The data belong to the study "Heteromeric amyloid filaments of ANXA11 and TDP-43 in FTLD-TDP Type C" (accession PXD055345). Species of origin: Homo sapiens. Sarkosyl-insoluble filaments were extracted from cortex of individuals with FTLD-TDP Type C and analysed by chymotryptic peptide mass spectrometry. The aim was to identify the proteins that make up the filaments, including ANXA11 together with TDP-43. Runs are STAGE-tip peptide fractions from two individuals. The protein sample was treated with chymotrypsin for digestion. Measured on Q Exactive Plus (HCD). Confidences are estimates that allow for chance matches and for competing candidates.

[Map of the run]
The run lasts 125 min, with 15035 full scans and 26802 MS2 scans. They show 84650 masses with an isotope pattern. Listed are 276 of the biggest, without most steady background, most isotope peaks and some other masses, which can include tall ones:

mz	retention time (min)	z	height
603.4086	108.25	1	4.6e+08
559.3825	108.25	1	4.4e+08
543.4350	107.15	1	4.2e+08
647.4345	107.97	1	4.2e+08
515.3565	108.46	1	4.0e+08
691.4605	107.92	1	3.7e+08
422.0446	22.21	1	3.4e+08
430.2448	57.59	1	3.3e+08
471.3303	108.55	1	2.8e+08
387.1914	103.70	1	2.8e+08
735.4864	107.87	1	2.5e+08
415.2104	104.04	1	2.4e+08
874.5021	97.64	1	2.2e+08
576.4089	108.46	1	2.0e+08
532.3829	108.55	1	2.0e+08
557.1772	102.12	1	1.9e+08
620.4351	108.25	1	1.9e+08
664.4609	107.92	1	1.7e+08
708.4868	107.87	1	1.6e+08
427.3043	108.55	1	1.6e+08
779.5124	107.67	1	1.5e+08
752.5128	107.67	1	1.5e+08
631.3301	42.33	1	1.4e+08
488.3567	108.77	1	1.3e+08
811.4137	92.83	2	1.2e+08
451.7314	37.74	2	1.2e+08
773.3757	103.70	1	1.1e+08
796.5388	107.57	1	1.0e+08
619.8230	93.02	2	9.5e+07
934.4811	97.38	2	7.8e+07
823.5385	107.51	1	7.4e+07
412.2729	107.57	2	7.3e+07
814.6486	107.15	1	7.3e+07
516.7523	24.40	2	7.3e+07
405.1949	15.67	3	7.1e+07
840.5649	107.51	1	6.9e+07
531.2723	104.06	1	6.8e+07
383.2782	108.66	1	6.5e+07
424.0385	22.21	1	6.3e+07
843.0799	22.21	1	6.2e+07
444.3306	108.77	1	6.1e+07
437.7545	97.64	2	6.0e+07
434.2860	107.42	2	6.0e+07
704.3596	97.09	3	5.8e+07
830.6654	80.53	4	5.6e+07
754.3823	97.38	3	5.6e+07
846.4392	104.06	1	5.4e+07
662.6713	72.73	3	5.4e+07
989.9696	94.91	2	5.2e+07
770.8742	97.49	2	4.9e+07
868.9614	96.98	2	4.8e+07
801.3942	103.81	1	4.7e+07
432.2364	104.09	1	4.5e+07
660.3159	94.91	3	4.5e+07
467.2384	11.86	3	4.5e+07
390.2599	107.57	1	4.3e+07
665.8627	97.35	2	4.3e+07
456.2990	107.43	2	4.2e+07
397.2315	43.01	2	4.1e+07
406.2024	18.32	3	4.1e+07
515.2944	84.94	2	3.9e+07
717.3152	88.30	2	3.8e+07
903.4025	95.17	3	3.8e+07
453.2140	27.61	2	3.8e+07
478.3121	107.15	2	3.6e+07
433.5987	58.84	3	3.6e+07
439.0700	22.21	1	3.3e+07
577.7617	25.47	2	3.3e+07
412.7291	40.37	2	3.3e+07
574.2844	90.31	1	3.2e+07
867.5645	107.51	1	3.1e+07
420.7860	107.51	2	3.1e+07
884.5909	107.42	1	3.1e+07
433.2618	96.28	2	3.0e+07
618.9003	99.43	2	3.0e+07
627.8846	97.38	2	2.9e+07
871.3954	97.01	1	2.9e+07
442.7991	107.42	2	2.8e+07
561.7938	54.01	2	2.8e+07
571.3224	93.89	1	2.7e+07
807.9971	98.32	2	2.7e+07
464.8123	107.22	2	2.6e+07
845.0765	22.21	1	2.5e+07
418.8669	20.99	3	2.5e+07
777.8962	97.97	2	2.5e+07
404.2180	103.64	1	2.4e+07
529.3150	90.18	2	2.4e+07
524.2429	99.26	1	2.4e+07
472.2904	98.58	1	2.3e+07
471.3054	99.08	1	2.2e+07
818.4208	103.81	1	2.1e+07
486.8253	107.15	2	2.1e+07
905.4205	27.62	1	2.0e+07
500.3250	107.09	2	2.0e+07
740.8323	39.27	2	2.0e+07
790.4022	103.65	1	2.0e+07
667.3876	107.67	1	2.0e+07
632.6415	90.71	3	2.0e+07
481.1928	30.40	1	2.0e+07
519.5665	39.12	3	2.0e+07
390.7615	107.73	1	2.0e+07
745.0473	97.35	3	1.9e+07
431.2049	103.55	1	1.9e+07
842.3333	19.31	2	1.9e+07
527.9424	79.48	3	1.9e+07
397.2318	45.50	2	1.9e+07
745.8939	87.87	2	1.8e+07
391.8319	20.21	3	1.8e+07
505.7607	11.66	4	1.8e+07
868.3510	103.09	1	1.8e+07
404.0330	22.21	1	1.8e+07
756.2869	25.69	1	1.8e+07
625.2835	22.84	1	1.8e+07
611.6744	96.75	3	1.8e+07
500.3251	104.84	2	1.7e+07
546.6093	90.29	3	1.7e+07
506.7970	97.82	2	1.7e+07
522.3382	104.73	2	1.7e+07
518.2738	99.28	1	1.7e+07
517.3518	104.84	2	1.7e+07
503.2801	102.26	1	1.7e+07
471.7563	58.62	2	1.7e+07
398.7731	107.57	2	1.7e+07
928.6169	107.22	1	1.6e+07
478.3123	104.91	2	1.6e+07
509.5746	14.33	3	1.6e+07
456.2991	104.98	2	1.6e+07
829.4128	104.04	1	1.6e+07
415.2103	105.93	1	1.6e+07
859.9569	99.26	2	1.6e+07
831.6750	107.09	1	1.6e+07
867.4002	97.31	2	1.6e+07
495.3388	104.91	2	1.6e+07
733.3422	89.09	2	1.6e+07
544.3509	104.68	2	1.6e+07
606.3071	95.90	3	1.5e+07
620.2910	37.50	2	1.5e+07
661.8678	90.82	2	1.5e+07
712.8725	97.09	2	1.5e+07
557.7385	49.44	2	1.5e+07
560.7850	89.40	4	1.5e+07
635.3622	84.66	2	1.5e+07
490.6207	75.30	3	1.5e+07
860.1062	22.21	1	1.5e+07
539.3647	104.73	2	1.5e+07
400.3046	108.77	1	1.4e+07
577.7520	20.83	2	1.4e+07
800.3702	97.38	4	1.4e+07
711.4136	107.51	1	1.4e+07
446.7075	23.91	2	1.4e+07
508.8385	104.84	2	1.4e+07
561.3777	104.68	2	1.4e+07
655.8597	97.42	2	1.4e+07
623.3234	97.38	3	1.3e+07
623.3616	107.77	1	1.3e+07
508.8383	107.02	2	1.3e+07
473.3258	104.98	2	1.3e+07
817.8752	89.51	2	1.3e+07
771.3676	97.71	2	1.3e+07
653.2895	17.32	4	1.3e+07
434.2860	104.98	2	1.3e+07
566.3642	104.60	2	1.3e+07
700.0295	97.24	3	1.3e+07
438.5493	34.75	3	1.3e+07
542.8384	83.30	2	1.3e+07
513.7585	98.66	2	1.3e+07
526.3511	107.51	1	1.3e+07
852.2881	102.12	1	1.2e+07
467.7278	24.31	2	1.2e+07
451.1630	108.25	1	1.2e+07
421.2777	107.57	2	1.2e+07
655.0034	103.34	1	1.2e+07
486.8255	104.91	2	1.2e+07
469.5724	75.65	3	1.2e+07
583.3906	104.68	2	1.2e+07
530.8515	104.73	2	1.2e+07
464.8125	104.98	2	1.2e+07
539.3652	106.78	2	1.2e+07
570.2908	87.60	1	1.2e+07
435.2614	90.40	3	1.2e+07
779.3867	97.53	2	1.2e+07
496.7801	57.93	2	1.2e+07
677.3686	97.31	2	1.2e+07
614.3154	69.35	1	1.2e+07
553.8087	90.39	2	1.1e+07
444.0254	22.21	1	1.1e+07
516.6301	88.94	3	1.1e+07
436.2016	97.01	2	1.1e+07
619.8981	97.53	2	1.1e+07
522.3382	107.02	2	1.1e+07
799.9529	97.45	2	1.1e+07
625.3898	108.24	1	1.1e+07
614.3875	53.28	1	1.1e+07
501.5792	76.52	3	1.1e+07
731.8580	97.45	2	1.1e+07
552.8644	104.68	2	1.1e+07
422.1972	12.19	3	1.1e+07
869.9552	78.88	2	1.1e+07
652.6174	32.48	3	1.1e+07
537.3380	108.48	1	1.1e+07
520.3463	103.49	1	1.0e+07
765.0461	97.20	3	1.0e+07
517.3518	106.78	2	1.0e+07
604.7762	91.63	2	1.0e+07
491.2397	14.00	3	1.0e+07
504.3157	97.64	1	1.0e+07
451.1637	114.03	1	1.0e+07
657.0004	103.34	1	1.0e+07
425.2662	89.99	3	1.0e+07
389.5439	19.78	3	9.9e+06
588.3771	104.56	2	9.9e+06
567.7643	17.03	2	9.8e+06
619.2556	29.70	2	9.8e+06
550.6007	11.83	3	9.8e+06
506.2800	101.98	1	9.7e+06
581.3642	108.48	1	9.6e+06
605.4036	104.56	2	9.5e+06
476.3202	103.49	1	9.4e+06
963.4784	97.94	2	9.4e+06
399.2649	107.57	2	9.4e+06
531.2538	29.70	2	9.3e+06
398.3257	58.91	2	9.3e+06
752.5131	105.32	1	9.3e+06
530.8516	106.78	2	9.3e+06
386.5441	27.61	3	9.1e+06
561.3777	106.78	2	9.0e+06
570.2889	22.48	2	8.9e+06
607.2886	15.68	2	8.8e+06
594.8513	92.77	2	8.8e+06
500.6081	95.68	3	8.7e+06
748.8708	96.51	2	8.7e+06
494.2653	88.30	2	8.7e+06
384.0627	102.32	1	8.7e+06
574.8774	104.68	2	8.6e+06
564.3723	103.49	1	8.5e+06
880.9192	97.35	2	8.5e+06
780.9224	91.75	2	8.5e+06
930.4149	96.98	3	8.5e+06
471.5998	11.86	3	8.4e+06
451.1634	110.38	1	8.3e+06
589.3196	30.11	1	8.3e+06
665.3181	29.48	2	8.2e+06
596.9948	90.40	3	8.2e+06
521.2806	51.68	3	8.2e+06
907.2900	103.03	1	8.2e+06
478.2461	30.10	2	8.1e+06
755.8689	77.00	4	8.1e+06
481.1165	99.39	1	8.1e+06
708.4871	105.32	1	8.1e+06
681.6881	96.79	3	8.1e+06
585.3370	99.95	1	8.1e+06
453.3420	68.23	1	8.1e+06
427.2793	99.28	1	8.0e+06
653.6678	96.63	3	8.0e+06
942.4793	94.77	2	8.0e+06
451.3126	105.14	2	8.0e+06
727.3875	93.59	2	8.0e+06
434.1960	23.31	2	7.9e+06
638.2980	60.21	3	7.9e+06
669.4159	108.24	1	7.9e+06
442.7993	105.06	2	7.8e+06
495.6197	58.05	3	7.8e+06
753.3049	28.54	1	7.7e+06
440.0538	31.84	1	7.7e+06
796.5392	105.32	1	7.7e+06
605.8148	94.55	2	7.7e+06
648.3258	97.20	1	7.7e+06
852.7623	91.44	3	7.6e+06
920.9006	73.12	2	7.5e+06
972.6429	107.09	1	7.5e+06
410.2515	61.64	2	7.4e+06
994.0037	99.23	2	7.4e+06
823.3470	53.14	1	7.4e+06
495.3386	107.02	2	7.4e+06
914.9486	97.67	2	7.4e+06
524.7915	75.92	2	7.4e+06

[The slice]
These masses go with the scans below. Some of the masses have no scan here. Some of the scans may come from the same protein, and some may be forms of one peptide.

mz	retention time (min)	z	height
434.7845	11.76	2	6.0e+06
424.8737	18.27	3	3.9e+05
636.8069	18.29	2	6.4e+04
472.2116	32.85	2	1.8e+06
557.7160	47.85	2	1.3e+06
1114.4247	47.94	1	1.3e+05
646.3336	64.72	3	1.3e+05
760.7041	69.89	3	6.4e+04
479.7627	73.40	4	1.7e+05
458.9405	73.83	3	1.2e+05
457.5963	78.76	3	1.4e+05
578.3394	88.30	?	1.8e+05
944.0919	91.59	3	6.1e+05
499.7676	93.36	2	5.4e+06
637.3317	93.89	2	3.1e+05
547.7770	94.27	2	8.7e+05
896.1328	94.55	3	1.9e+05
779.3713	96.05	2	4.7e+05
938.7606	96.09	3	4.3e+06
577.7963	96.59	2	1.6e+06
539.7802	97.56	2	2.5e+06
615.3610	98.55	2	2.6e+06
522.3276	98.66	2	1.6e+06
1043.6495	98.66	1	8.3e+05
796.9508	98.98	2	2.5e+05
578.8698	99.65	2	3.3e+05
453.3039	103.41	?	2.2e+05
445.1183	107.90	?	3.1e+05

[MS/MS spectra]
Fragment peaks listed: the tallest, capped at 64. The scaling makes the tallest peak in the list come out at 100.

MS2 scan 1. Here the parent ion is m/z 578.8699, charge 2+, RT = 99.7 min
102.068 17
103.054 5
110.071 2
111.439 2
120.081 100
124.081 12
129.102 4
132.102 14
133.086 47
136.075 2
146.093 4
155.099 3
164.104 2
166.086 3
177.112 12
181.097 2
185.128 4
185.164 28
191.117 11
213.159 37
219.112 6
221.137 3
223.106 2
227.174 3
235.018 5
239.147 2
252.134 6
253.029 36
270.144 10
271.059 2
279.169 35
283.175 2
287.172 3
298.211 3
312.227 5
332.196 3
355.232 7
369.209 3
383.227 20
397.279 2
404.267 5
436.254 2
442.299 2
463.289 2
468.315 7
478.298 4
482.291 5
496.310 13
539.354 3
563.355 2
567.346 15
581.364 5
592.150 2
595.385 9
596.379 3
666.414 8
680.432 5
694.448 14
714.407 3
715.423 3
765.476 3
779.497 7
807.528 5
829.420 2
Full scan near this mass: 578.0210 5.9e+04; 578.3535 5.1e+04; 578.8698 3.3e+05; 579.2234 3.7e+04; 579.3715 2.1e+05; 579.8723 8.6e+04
Peptide call: LVVPTAILAFL (0.99)
Peak annotations: 120.081 immonium F, 132.102 y1, 185.128 int AI, 185.164 a2, 191.117 int AF-CO, 213.159 b2, 219.112 int AF, 227.174 int IL, 252.134 int PTA-H2O, 270.144 int PTA, 279.169 y2, 298.211 int AIL, 312.227 b3, 332.196 y3-H2O, 369.209 int VPTA, 383.227 int PTAI, 463.289 y4, 496.310 int PTAIL, 563.355 b6-H2O, 567.346 int PTAILA, 581.364 b6, 694.448 b7, 807.528 b8

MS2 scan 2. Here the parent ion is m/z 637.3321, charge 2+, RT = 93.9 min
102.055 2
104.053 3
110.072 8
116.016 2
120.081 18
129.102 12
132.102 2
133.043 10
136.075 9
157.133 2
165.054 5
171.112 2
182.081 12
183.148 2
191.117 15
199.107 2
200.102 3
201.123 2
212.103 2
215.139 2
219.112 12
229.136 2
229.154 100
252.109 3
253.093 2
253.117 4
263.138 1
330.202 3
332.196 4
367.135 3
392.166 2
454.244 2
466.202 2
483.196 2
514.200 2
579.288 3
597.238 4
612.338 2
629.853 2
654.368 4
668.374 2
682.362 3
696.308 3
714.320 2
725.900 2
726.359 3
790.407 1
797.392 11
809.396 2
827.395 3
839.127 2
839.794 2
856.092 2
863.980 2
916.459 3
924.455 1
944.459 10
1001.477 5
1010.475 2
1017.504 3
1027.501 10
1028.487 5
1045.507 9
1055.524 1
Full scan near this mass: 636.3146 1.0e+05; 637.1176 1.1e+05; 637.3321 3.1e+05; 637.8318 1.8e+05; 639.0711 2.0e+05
Peptide call: AFLVNHDFTPL (0.99)
Peak annotations: 110.072 immonium H, 120.081 immonium F, 132.102 y1, 171.112 int TP-CO, 191.117 a2, 199.107 int TP, 219.112 b2, 229.154 y2, 252.109 int NH, 253.093 int HD, 330.202 y3, 332.196 b3, 367.135 int NHD, 466.202 int VNHD, 514.200 int NHDF, 654.368 a6, 682.362 b6, 797.392 b7, 916.459 a8, 924.455 y8-H2O, 944.459 b8, 1027.501 b9-H2O, 1028.487 b9-NH3, 1045.507 b9

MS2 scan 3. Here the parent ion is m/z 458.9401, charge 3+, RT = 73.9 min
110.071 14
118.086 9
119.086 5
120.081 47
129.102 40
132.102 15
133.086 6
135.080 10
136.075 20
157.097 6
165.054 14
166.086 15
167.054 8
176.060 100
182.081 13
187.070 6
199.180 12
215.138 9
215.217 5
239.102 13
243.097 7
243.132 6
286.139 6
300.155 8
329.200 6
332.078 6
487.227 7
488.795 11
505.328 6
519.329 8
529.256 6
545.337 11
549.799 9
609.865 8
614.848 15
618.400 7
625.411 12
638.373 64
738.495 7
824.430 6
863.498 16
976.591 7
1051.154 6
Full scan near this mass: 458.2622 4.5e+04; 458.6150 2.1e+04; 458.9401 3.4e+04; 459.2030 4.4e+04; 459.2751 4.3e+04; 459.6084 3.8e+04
Peptide call: VGEIIGKRGIIGY (0.99)
Peak annotations: 129.102 a2, 136.075 immonium Y, 157.097 b2, 182.081 y1, 239.102 y2, 286.139 b3, 300.155 int GEI, 488.795 y9^2+, 545.337 y10^2+, 609.865 y11^2+, 638.373 y12^2+, 863.498 y8, 976.591 y9

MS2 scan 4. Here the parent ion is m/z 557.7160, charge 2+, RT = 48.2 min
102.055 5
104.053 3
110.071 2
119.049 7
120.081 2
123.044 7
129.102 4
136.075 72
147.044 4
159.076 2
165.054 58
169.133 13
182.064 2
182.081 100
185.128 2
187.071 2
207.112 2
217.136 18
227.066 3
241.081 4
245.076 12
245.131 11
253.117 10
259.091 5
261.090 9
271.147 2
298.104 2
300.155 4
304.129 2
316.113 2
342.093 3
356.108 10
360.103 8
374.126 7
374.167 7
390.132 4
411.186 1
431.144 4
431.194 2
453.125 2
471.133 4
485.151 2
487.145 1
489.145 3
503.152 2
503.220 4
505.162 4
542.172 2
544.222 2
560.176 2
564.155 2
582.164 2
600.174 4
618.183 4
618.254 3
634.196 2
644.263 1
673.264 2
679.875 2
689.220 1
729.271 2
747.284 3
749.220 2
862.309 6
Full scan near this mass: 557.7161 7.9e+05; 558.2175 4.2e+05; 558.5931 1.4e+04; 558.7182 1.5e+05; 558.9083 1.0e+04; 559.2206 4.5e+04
Peptide call: LMEEDEDAY (0.99)
Peak annotations: 102.055 immonium E, 104.053 immonium M, 136.075 immonium Y, 159.076 int DA-CO, 182.081 y1, 187.071 int DA, 217.136 a2, 227.066 int ED-H2O, 241.081 int EE-H2O, 245.076 int ED, 245.131 b2, 253.117 y2, 259.091 int EE, 261.090 int ME, 298.104 int EDA-H2O, 316.113 int EDA, 342.093 int DED-H2O, 360.103 int DED, 390.132 int MEE, 489.145 int EDED, 503.220 b4, 505.162 int MEED, 729.271 b6-H2O, 747.284 b6, 862.309 b7

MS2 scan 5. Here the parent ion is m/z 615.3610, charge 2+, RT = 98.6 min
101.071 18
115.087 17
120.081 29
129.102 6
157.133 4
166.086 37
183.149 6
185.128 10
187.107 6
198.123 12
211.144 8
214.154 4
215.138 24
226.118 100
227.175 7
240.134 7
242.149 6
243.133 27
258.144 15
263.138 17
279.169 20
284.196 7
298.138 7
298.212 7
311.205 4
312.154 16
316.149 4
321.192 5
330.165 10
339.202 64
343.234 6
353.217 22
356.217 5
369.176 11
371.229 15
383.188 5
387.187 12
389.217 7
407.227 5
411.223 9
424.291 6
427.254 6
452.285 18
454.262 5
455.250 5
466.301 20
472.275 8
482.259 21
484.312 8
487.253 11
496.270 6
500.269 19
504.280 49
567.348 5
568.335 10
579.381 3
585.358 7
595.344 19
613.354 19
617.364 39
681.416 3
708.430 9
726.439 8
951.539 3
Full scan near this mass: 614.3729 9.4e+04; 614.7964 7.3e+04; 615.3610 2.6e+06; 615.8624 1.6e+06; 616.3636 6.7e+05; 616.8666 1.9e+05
Peptide call: LESVAILPQLF (0.99)
Peak annotations: 101.071 immonium Q, 120.081 immonium F, 157.133 int AI-CO, 166.086 y1, 183.149 int LP-CO, 185.128 int AI, 187.107 int SV, 198.123 int PQ-CO, 211.144 int LP, 214.154 int QL-CO, 215.138 a2, 226.118 int PQ, 227.175 int IL, 240.134 int SVA-H2O, 242.149 int QL, 243.133 b2, 258.144 int SVA, 279.169 y2, 284.196 int VAI, 298.138 int ESV-H2O, 298.212 int AIL, 312.154 b3-H2O, 316.149 int ESV, 330.165 b3, 339.202 int LPQ, 371.229 int SVAI, 387.187 int ESVA, 389.217 y3-H2O, 407.227 y3, 411.223 b4-H2O, 452.285 int ILPQ, 472.275 a5, 482.259 b5-H2O, 487.253 y4-NH3, 500.269 b5, 504.280 y4, 585.358 a6, 595.344 b6-H2O, 613.354 b6, 617.364 y5, 708.430 b7-H2O, 726.439 b7, 951.539 b9

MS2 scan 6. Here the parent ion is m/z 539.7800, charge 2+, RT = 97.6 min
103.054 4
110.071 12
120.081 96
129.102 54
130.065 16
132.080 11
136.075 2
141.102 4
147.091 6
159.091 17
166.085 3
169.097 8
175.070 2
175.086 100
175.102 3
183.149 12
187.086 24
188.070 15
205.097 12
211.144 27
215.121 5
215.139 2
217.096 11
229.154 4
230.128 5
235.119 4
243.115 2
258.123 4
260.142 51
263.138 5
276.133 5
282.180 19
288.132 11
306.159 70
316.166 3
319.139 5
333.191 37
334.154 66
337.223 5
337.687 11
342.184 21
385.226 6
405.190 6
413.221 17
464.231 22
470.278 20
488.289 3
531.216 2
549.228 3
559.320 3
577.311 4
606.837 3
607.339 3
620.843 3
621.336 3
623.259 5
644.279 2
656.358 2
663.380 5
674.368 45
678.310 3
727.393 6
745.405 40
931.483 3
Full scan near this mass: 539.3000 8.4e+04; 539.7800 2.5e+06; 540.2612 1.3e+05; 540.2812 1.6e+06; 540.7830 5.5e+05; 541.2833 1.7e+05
Peptide call: FWAPIMKW (0.99)
Peak annotations: 120.081 immonium F, 141.102 int AP-CO, 159.091 immonium W, 169.097 int AP, 183.149 int PI-CO, 187.086 y1-H2O, 205.097 y1, 211.144 int PI, 230.128 int WA-CO, 258.123 int WA, 260.142 int MK, 282.180 int API, 306.159 a2, 316.166 y2-NH3, 333.191 y2, 334.154 b2, 337.687 y5^2+, 342.184 int PIM, 405.190 b3, 413.221 int APIM, 464.231 y3, 470.278 int PIMK, 577.311 y4, 674.368 y5, 745.405 y6, 931.483 y7

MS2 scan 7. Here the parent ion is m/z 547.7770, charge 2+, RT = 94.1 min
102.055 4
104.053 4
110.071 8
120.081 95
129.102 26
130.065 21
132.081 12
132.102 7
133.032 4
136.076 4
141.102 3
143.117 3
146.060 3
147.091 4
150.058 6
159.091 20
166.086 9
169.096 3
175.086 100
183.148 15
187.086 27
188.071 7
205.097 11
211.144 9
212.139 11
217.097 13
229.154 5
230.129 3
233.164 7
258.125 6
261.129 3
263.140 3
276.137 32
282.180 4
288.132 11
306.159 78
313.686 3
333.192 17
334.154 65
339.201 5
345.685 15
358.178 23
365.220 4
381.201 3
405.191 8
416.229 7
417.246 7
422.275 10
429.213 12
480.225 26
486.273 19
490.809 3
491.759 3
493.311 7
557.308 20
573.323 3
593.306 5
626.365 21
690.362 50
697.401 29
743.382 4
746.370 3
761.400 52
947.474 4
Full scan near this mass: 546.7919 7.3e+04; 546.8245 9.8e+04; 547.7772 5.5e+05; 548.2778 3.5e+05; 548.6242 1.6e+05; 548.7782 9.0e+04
Compared with scan 6, this peptide measures about 15.99 Da heavier. Shared peaks include that scan's b2, b3, y1 and y2. Shifted by that mass, divided by the ion's charge: scan 6's y3 to 480.225, y4 to 593.306, y5 to 690.362, y5^2+ to 345.685, y6 to 761.400.
Peptide call: FWAPIM[Oxidation]KW (0.99)
Peak annotations: 104.053 immonium M, 120.081 immonium F, 141.102 int AP-CO, 159.091 immonium W, 169.096 int AP, 183.148 int PI-CO, 187.086 y1-H2O, 205.097 y1, 211.144 int PI, 230.129 int WA-CO, 258.125 int WA, 276.137 int M[Oxidation]K, 282.180 int API, 306.159 a2, 313.686 y5-CH4SO^2+, 333.192 y2, 334.154 b2, 345.685 y5^2+, 358.178 int PIM[Oxidation], 381.201 y6^2+, 405.191 b3, 416.229 y3-CH4SO, 429.213 int APIM[Oxidation], 480.225 y3, 486.273 int PIM[Oxidation]K, 593.306 y4, 626.365 y5-CH4SO, 690.362 y5, 697.401 y6-CH4SO, 761.400 y6, 947.474 y7

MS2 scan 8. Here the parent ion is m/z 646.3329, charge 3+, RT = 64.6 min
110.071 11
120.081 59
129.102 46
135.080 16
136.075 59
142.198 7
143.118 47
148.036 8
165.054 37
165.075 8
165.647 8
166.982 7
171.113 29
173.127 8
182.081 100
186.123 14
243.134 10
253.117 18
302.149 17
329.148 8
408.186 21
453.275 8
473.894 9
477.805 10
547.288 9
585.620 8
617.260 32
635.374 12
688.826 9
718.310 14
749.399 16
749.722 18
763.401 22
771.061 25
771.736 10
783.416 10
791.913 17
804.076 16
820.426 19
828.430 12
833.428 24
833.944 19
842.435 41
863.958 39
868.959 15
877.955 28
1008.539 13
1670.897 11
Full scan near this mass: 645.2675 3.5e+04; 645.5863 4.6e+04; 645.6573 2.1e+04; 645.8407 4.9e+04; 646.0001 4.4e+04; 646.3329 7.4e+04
Peptide call: SNRSGDTPITVRQLGTAY picked at isotope +1 (0.90)
Peak annotations: 136.075 immonium Y, 143.118 int LG-CO, 171.113 int LG, 182.081 y1, 253.117 y2, 408.186 b8^2+, 617.260 b6, 718.310 b7, 763.401 b14^2+, 791.913 b15^2+, 833.428 b16-H2O^2+, 842.435 b16^2+, 868.959 b17-H2O^2+, 877.955 b17^2+, 1008.539 y9

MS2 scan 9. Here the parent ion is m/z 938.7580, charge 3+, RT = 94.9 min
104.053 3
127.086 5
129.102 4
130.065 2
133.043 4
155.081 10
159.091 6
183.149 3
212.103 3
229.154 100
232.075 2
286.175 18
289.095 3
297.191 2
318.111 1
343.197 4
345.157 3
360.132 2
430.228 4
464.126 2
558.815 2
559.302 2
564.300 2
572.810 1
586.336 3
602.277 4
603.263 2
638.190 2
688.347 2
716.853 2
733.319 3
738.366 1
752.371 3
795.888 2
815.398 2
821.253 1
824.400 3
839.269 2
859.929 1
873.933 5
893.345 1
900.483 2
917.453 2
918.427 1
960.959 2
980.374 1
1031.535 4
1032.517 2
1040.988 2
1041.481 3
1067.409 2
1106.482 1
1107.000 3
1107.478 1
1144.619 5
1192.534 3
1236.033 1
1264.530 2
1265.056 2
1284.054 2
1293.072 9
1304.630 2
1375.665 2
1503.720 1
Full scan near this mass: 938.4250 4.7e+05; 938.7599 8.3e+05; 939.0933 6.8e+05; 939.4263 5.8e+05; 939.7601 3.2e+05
Peptide call: WGSRVTDVMIC[Carbamidomethyl]AGASGVSSC[Carbamidomethyl]MGDSGGPL (0.90)
Peak annotations: 104.053 immonium M, 127.086 int GP-CO, 133.043 immonium C(cam), 155.081 int GP, 159.091 immonium W, 212.103 int GGP, 229.154 y2, 232.075 int C[Carbamidomethyl]A, 286.175 y3, 289.095 int C[Carbamidomethyl]AG, 343.197 y4, 345.157 int IC[Carbamidomethyl]A, 360.132 int C[Carbamidomethyl]AGA, 430.228 y5, 464.126 int C[Carbamidomethyl]MGD, 602.277 y7, 733.319 y8, 893.345 y9, 980.374 y10, 1067.409 y11

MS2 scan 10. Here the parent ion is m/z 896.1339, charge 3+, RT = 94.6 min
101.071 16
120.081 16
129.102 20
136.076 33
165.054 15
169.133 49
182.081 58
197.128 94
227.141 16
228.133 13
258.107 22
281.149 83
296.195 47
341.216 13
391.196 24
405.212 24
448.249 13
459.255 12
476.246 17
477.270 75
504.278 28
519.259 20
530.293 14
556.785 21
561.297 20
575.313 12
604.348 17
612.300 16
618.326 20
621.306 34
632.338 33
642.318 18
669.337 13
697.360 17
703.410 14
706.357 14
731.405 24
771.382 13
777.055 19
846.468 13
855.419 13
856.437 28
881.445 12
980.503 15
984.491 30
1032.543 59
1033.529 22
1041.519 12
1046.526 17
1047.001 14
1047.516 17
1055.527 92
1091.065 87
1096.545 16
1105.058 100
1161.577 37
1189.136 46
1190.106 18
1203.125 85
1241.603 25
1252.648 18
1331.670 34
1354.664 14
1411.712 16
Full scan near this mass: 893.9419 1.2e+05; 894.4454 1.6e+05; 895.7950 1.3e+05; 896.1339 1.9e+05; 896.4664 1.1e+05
Peptide call: ERNLETLQQELGIEGENRVPVVY picked at isotope +1 (0.99)
Peak annotations: 101.071 immonium Q, 136.076 immonium Y, 169.133 int VP-CO, 182.081 y1, 197.128 int VP, 228.133 int NL, 258.107 int QE, 281.149 y2, 296.195 int VPV, 459.255 y4-H2O, 477.270 y4, 556.785 b9^2+, 612.300 b10-H2O^2+, 621.306 b10^2+, 642.318 b5, 669.337 b11-NH3^2+, 697.360 b12-H2O^2+, 706.357 b12^2+, 846.468 y7, 856.437 b7, 984.491 b8, 1032.543 y9, 1046.526 b18-H2O^2+, 1047.001 b18-NH3^2+, 1055.527 b18^2+, 1096.545 b19-NH3^2+, 1105.058 b19^2+, 1161.577 y10, 1203.125 b21^2+, 1241.603 b10, 1252.648 b22^2+, 1331.670 y12, 1354.664 b11, 1411.712 b12

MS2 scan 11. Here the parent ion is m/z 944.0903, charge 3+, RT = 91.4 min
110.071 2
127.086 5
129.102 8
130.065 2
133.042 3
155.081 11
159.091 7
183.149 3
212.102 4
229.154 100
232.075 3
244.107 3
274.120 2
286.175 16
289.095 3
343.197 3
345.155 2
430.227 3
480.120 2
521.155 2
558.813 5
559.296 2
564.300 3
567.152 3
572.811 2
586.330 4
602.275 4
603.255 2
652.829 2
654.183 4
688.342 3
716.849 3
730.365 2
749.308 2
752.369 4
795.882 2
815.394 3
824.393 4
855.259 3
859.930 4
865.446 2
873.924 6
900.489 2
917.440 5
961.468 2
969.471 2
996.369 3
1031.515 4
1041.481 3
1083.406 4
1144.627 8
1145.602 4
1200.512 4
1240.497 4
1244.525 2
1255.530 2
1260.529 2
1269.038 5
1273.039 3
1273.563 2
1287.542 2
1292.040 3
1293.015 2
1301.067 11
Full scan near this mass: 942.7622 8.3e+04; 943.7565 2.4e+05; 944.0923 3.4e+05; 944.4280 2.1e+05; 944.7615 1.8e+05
Compared with scan 9, this peptide measures about 16.00 Da heavier. The peaks in common include scan 9's y2, y3, y4, y5 and y7. Moved by the same mass: scan 9's y8 to 749.308, y10 to 996.369, y11 to 1083.406.
Peptide call: WGSRVTDVMIC[Carbamidomethyl]AGASGVSSC[Carbamidomethyl]M[Oxidation]GDSGGPL (0.90)
Peak annotations: 127.086 int GP-CO, 133.042 immonium C(cam), 155.081 int GP, 159.091 immonium W, 212.102 int GGP, 229.154 y2, 232.075 int C[Carbamidomethyl]A, 244.107 b2, 274.120 int IC[Carbamidomethyl], 286.175 y3, 289.095 int C[Carbamidomethyl]AG, 343.197 y4, 430.227 y5, 480.120 int C[Carbamidomethyl]M[Oxidation]GD, 602.275 y7, 749.308 y8, 996.369 y10, 1083.406 y11, 1244.525 b24^2+, 1273.039 b25^2+, 1293.015 b26-NH3^2+

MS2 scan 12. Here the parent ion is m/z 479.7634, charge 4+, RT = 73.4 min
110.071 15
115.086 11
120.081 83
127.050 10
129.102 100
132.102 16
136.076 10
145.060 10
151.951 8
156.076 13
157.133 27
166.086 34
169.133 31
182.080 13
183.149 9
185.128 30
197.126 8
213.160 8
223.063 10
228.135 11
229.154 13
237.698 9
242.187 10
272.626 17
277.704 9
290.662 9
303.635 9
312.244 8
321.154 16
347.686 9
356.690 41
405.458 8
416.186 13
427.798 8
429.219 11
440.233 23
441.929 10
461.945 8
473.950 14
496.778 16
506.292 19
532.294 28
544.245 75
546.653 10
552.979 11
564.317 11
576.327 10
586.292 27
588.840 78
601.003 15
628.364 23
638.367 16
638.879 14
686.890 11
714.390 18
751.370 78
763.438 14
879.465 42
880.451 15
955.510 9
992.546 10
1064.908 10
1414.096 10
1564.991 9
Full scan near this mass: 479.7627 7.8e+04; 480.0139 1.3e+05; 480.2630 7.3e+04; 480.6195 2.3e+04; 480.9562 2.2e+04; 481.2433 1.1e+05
Peptide call: DGSRQPVLAIKGARVSDF (0.99)
Peak annotations: 120.081 immonium F, 145.060 a2, 157.133 int LA-CO, 166.086 y1, 169.133 int PV-CO, 185.128 int LA, 197.126 int PV, 213.160 int VL, 242.187 int IK, 272.626 b5^2+, 321.154 b6^2+, 347.686 y6^2+, 416.186 b4, 429.219 int GSRQ, 440.233 y8^2+, 496.778 y9^2+, 532.294 y10^2+, 544.245 b5, 552.979 y15^3+, 588.840 y11^2+, 601.003 y17^3+, 638.367 y12^2+, 686.890 y13^2+, 751.370 y7, 879.465 y8, 992.546 y9

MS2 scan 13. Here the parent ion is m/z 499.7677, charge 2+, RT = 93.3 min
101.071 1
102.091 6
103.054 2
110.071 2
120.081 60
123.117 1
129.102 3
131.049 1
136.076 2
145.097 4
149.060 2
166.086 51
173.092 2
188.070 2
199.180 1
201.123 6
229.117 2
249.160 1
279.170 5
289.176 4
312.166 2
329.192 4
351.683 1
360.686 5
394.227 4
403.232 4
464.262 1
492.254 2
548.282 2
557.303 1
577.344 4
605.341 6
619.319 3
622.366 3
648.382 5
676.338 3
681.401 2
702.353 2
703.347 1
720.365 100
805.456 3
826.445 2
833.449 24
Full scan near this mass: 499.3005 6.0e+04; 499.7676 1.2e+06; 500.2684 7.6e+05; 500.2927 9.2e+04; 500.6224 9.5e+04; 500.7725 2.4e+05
Peptide call: TARYLDLF (0.99)
Peak annotations: 120.081 immonium F, 136.076 immonium Y, 145.097 a2, 166.086 y1, 173.092 b2, 201.123 int LD-CO, 229.117 int LD, 279.170 y2, 312.166 b3-NH3, 329.192 b3, 351.683 b6-H2O^2+, 360.686 b6^2+, 464.262 a4, 492.254 b4, 548.282 int RYLD, 577.344 a5, 605.341 b5, 702.353 b6-H2O, 720.365 b6, 805.456 a7, 826.445 y6, 833.449 b7

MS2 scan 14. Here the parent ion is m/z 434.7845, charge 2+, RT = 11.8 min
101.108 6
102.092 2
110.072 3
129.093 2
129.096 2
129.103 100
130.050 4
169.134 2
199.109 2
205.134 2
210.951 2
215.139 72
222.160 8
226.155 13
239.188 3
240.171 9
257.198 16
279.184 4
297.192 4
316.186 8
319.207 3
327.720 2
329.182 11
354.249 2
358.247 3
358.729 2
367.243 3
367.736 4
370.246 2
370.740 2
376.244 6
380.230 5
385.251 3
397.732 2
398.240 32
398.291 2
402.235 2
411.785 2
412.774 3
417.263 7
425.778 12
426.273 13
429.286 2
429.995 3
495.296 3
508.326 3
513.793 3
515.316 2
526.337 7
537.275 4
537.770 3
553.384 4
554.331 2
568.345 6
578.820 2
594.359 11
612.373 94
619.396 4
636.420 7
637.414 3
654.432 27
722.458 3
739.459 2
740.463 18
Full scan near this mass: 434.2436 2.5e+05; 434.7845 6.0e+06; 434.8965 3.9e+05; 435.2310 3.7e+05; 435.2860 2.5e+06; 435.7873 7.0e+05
Peptide call: KKPKATPV (0.90)
Peak annotations: 101.108 a1, 199.109 int TP, 215.139 y2, 226.155 int KP, 239.188 b2-H2O, 240.171 b2-NH3, 257.198 b2, 297.192 int PKA, 316.186 y3, 319.207 b6-NH3^2+, 327.720 b6^2+, 354.249 b3, 367.243 b7-H2O^2+, 367.736 b7-NH3^2+, 370.740 y7^2+, 376.244 b7^2+, 398.240 int PKAT, 425.778 parent-H2O^2+, 426.273 parent-NH3^2+, 495.296 int PKATP, 515.316 y5, 553.384 b5, 594.359 y6-H2O, 612.373 y6, 636.420 b6-H2O, 637.414 b6-NH3, 654.432 b6, 722.458 y7-H2O, 740.463 y7

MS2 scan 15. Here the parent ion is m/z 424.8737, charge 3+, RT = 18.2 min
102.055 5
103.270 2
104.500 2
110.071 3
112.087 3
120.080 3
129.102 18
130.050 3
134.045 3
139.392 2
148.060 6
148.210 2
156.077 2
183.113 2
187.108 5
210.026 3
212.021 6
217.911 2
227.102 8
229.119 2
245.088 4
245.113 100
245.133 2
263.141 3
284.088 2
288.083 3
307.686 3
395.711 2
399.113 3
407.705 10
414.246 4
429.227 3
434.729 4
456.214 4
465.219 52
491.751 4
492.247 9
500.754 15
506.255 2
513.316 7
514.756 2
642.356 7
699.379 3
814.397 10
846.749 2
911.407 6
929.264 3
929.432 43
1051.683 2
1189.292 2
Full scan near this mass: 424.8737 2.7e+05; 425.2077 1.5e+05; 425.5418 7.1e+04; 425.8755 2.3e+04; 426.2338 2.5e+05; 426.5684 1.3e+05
Peptide call: RKEVEGDDVPE (0.99)
Peak annotations: 102.055 immonium E, 112.087 immonium R-NH3, 130.050 y1-H2O, 148.060 y1, 227.102 y2-H2O, 229.119 int EV, 245.113 y2, 288.083 int GDD, 407.705 b7^2+, 414.246 b3, 456.214 b8-H2O^2+, 465.219 b8^2+, 513.316 b4, 514.756 b9^2+, 642.356 b5, 699.379 b6, 814.397 b7, 929.432 b8

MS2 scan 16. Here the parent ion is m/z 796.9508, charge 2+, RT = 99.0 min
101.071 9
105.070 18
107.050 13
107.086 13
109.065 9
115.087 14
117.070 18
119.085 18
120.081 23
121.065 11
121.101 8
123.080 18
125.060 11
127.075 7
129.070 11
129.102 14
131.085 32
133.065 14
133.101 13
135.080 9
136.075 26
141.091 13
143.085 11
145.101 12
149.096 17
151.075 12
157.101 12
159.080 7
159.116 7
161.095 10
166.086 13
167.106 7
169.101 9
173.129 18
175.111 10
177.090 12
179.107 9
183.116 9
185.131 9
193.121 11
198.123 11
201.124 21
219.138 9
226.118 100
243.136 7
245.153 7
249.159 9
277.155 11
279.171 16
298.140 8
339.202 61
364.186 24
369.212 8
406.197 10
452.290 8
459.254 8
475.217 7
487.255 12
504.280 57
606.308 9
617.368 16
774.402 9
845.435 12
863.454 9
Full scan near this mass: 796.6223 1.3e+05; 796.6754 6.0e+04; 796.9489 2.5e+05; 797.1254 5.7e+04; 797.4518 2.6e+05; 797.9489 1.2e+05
Relative to scan 5, the neutral mass is about 363.18 Da heavier. Shared peaks include that scan's y1, y2, y4 and y5. Moved by the same mass: that scan's b2 to 606.308 (b5 here), b5 to 863.454 (b8 here).
Peptide call: SIYLESVAILPQLF (0.99)
Peak annotations: 101.071 immonium Q, 120.081 immonium F, 136.075 immonium Y, 166.086 y1, 173.129 a2, 183.116 b2-H2O, 201.124 b2, 279.171 y2, 339.202 int LPQ, 364.186 b3, 406.197 int YLE, 452.290 int ILPQ, 459.254 b4-H2O, 487.255 y4-NH3, 504.280 y4, 606.308 b5, 617.368 y5, 774.402 b7-H2O, 845.435 b8-H2O, 863.454 b8

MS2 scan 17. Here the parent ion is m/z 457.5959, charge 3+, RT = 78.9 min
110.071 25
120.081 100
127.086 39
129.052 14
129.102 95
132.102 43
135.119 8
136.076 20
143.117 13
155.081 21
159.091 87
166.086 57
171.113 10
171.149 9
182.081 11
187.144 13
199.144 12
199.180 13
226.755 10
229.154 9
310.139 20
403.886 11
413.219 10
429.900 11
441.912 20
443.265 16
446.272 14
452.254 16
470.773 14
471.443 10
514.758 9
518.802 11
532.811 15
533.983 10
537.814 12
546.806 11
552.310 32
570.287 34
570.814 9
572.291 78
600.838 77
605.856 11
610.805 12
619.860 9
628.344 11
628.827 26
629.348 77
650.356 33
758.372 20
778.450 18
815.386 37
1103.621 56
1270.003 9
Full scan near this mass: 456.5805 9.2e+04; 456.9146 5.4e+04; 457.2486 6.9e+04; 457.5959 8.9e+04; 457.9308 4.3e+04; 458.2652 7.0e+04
Peptide call: IGPPDIKGRASIF (0.99)
Peak annotations: 120.081 immonium F, 143.117 a2, 166.086 y1, 171.113 b2, 310.139 int PPD, 446.272 y8^2+, 537.814 b11-H2O^2+, 546.806 b11^2+, 552.310 y10^2+, 600.838 y11^2+, 629.348 y12^2+, 650.356 y6, 778.450 b8, 1103.621 y10

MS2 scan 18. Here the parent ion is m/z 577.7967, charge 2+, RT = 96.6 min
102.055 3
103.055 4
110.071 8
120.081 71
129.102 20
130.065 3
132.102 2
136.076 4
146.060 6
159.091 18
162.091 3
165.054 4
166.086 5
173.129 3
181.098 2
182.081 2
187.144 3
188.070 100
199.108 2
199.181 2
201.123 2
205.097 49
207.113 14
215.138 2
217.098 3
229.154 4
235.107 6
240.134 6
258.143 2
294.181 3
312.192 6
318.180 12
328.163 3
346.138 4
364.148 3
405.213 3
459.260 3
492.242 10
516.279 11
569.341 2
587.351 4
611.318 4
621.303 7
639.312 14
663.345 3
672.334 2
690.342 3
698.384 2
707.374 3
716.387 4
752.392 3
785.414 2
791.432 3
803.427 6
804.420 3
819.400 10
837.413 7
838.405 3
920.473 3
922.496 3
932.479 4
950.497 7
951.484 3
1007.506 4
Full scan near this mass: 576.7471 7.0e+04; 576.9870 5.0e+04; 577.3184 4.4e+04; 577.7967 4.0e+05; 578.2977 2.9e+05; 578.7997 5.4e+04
Peptide call: FSEKFPTLW (0.99)
Peak annotations: 102.055 immonium E, 120.081 immonium F, 159.091 immonium W, 181.098 int PT-H2O, 187.144 int TL-CO, 199.108 int PT, 205.097 y1, 207.113 a2, 215.138 int TL, 217.098 b2-H2O, 235.107 b2, 240.134 int EK-H2O, 258.143 int EK, 294.181 int PTL-H2O, 312.192 int PTL, 318.180 y2, 346.138 b3-H2O, 364.148 b3, 405.213 int EKF, 459.260 int FPTL, 492.242 b4, 516.279 y4, 611.318 a5, 621.303 b5-H2O, 639.312 b5, 663.345 y5, 791.432 y6, 819.400 b7-H2O, 837.413 b7, 920.473 y7, 922.496 a8, 932.479 b8-H2O, 950.497 b8, 1007.506 y8

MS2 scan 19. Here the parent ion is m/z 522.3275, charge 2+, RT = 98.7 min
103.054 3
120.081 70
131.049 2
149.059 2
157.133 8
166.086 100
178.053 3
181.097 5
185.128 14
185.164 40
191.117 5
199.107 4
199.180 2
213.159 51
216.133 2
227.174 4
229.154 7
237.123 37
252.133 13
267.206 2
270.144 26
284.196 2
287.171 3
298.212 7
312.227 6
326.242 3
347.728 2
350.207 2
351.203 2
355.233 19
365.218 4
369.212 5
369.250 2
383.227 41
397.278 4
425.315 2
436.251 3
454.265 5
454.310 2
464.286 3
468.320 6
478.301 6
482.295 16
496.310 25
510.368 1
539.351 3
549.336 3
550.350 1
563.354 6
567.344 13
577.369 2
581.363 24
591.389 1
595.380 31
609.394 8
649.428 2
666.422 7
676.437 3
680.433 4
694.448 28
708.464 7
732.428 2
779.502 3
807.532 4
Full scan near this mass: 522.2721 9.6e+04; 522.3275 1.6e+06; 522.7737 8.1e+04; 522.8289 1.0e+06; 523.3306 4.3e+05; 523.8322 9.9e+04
Relative to scan 1, this peptide measures about 113.08 Da lighter. The peaks in common include that scan's b2, b3, b6, b7 and b8. Moved by the same mass: scan 1's y2 to 166.086 (y1 here), y4 to 350.207 (y3 here).
Peptide call: LVVPTAILAF (0.95)
Peak annotations: 120.081 immonium F, 157.133 int AI-CO, 166.086 y1, 181.097 int PT-H2O, 185.128 int AI, 185.164 a2, 199.107 int PT, 199.180 int IL-CO, 213.159 b2, 227.174 int IL, 237.123 y2, 252.133 int PTA-H2O, 270.144 int PTA, 298.212 int AIL, 312.227 b3, 350.207 y3, 369.212 int VPTA, 369.250 int AILA, 383.227 int PTAI, 496.310 int PTAIL, 563.354 b6-H2O, 567.344 int PTAILA, 581.363 b6, 676.437 b7-H2O, 694.448 b7, 732.428 y7, 807.532 b8

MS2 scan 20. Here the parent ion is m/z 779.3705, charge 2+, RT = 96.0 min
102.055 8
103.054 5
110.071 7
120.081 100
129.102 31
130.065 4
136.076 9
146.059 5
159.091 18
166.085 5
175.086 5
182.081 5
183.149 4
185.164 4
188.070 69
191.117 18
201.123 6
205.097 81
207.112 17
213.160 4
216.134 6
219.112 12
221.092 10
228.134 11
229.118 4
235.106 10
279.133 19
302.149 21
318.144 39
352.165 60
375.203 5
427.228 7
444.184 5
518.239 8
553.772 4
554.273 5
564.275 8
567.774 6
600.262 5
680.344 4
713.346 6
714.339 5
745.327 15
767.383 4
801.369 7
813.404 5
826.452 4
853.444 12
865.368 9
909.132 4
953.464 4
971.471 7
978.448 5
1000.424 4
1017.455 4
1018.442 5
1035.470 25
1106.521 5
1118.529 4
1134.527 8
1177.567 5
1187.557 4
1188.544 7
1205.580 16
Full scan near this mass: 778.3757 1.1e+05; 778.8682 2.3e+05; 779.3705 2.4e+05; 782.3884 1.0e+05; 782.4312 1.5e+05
Peptide call: SFSKNGEDLGVAFW picked at isotope +1 (0.99)
Peak annotations: 102.055 immonium E, 120.081 immonium F, 159.091 immonium W, 191.117 int AF-CO, 201.123 int DL-CO, 205.097 y1, 207.112 a2, 216.134 int SK, 219.112 int AF, 228.134 int GVA, 229.118 int DL, 235.106 b2, 352.165 y2, 375.203 int GVAF, 518.239 b10^2+, 564.275 b5, 567.774 b11^2+, 865.368 b8, 978.448 b9, 1017.455 b10-H2O, 1018.442 b10-NH3, 1035.470 b10, 1134.527 b11, 1187.557 b12-H2O, 1188.544 b12-NH3, 1205.580 b12

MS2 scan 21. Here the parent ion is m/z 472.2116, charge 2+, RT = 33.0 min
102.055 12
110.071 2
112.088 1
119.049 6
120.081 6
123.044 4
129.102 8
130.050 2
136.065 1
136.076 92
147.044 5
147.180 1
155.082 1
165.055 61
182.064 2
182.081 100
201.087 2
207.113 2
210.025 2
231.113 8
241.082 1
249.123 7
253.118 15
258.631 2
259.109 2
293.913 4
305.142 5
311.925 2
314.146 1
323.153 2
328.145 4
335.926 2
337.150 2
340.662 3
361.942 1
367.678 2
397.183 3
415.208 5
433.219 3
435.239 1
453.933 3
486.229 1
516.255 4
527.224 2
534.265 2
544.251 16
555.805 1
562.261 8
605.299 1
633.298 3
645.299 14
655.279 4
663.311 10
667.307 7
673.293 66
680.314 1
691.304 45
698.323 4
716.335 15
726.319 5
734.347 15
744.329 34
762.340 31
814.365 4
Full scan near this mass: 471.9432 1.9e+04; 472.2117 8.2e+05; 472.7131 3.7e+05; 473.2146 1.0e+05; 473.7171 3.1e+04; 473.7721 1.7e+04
Peptide call: EFREEAY (0.99)
Peak annotations: 102.055 a1, 112.088 immonium R-NH3, 120.081 immonium F, 136.076 immonium Y, 182.081 y1, 201.087 int EA, 249.123 a2, 253.118 y2, 259.109 b2-H2O, 337.150 b5-H2O^2+, 415.208 b3-H2O, 433.219 b3, 486.229 int REEA, 534.265 a4, 544.251 b4-H2O, 562.261 b4, 663.311 a5, 667.307 y5, 673.293 b5-H2O, 691.304 b5, 734.347 a6, 744.329 b6-H2O, 762.340 b6, 814.365 y6

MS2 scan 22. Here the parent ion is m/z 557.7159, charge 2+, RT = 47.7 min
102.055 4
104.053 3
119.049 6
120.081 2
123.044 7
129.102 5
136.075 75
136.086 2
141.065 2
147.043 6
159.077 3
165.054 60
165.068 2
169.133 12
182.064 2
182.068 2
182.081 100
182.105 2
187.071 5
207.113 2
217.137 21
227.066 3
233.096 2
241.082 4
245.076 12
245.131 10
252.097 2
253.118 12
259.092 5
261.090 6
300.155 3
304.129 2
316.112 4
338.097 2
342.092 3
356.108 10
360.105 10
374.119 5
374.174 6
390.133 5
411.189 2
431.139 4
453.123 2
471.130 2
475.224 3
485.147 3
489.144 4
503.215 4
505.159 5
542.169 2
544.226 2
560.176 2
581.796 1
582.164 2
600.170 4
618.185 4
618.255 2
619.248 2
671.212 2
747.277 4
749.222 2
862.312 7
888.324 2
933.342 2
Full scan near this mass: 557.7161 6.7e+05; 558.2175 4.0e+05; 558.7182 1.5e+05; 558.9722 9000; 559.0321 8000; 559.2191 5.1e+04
Same precursor as scan 4. The peaks in common include scan 4's b2, b4, b7, y1 and y2.
Peptide call: LMEEDEDAY (0.99)
Peak annotations: 102.055 immonium E, 104.053 immonium M, 136.075 immonium Y, 159.077 int DA-CO, 182.081 y1, 187.071 int DA, 217.137 a2, 227.066 int ED-H2O, 233.096 int ME-CO, 241.082 int EE-H2O, 245.076 int ED, 245.131 b2, 253.118 y2, 259.092 int EE, 261.090 int ME, 316.112 int EDA, 342.092 int DED-H2O, 356.108 int EED-H2O, 360.105 int DED, 374.119 int EED, 374.174 b3, 390.133 int MEE, 431.139 int DEDA, 475.224 a4, 489.144 int EDED, 503.215 b4, 505.159 int MEED, 862.312 b7, 933.342 b8

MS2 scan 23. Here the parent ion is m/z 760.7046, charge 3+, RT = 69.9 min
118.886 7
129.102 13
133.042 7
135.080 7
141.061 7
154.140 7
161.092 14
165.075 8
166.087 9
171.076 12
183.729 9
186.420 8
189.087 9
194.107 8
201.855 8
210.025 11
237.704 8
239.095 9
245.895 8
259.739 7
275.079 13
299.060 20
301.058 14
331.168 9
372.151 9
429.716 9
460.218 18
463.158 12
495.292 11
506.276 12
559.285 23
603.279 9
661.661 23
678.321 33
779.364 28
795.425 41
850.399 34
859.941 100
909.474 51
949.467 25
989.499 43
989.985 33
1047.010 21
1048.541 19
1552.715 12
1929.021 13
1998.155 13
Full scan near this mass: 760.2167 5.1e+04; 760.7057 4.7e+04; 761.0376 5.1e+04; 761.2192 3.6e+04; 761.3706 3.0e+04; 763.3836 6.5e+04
Peptide call: none found

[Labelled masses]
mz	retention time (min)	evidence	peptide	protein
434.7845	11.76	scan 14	KKPKATPV	-
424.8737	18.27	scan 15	RKEVEGDDVPE	HNRNPUL2
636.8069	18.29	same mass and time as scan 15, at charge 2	RKEVEGDDVPE	HNRNPUL2
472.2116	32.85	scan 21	EFREEAY	HNRNPUL2
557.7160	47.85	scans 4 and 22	LMEEDEDAY	RPL5
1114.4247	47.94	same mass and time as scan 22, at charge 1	LMEEDEDAY	RPL5
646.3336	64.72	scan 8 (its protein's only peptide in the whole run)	SNRSGDTPITVRQLGTAY picked at isotope +1	SFXN3 (rests on one peptide)
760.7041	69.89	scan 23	unassigned	-
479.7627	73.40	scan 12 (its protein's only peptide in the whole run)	DGSRQPVLAIKGARVSDF	RPA1 (rests on one peptide)
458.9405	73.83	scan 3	VGEIIGKRGIIGY	ATP5MG
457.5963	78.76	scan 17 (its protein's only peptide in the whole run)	IGPPDIKGRASIF	AFG3L2 (rests on one peptide)
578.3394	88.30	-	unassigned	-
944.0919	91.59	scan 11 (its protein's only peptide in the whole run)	WGSRVTDVMIC[Carbamidomethyl]AGASGVSSC[Carbamidomethyl]M[Oxidation]GDSGGPL	Chymotrypsinogen B (P00767) of Bos taurus, a contaminant (rests on one peptide)
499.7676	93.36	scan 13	TARYLDLF	KDELR1
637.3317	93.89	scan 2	AFLVNHDFTPL	KDELR1
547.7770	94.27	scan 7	FWAPIM[Oxidation]KW	MPC2
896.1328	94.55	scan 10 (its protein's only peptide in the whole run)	ERNLETLQQELGIEGENRVPVVY picked at isotope +1	AFG3L2 (rests on one peptide)
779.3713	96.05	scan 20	SFSKNGEDLGVAFW picked at isotope +1	HNRNPUL2
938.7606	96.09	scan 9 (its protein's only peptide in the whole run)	WGSRVTDVMIC[Carbamidomethyl]AGASGVSSC[Carbamidomethyl]MGDSGGPL	Chymotrypsinogen B (P00767) of Bos taurus, a contaminant (rests on one peptide)
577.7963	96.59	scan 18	FSEKFPTLW	HNRNPUL2
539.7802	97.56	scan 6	FWAPIMKW	MPC2
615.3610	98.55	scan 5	LESVAILPQLF	KDELR1 (or a close relative)
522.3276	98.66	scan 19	LVVPTAILAF	KDELR1
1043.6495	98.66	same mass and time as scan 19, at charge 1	LVVPTAILAF	KDELR1
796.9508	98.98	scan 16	SIYLESVAILPQLF	KDELR1 (or a close relative)
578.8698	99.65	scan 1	LVVPTAILAFL	KDELR1
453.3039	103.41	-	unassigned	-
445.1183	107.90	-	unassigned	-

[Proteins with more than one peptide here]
- Scans 1, 2, 5, 13, 16 and 19: 6 peptides of ER lumen protein-retaining receptor 1 (KDELR1, P24390). These scans cover residues 45-52, 98-116 and 123-136 of its 212 residues. 2 of the peptides could also come from a close relative.
- Scans 10 and 17: 2 peptides of Mitochondrial inner membrane m-AAA protease component AFG3L2 (AFG3L2, Q9Y4W6). These scans cover residues 223-245 and 475-487 of its 797 residues.
- Scans 15, 18, 20 and 21: 4 peptides of Heterogeneous nuclear ribonucleoprotein U-like protein 2 (HNRNPUL2, Q1KMD3). These scans cover residues 216-222, 270-278, 375-388 and 576-586 of its 747 residues.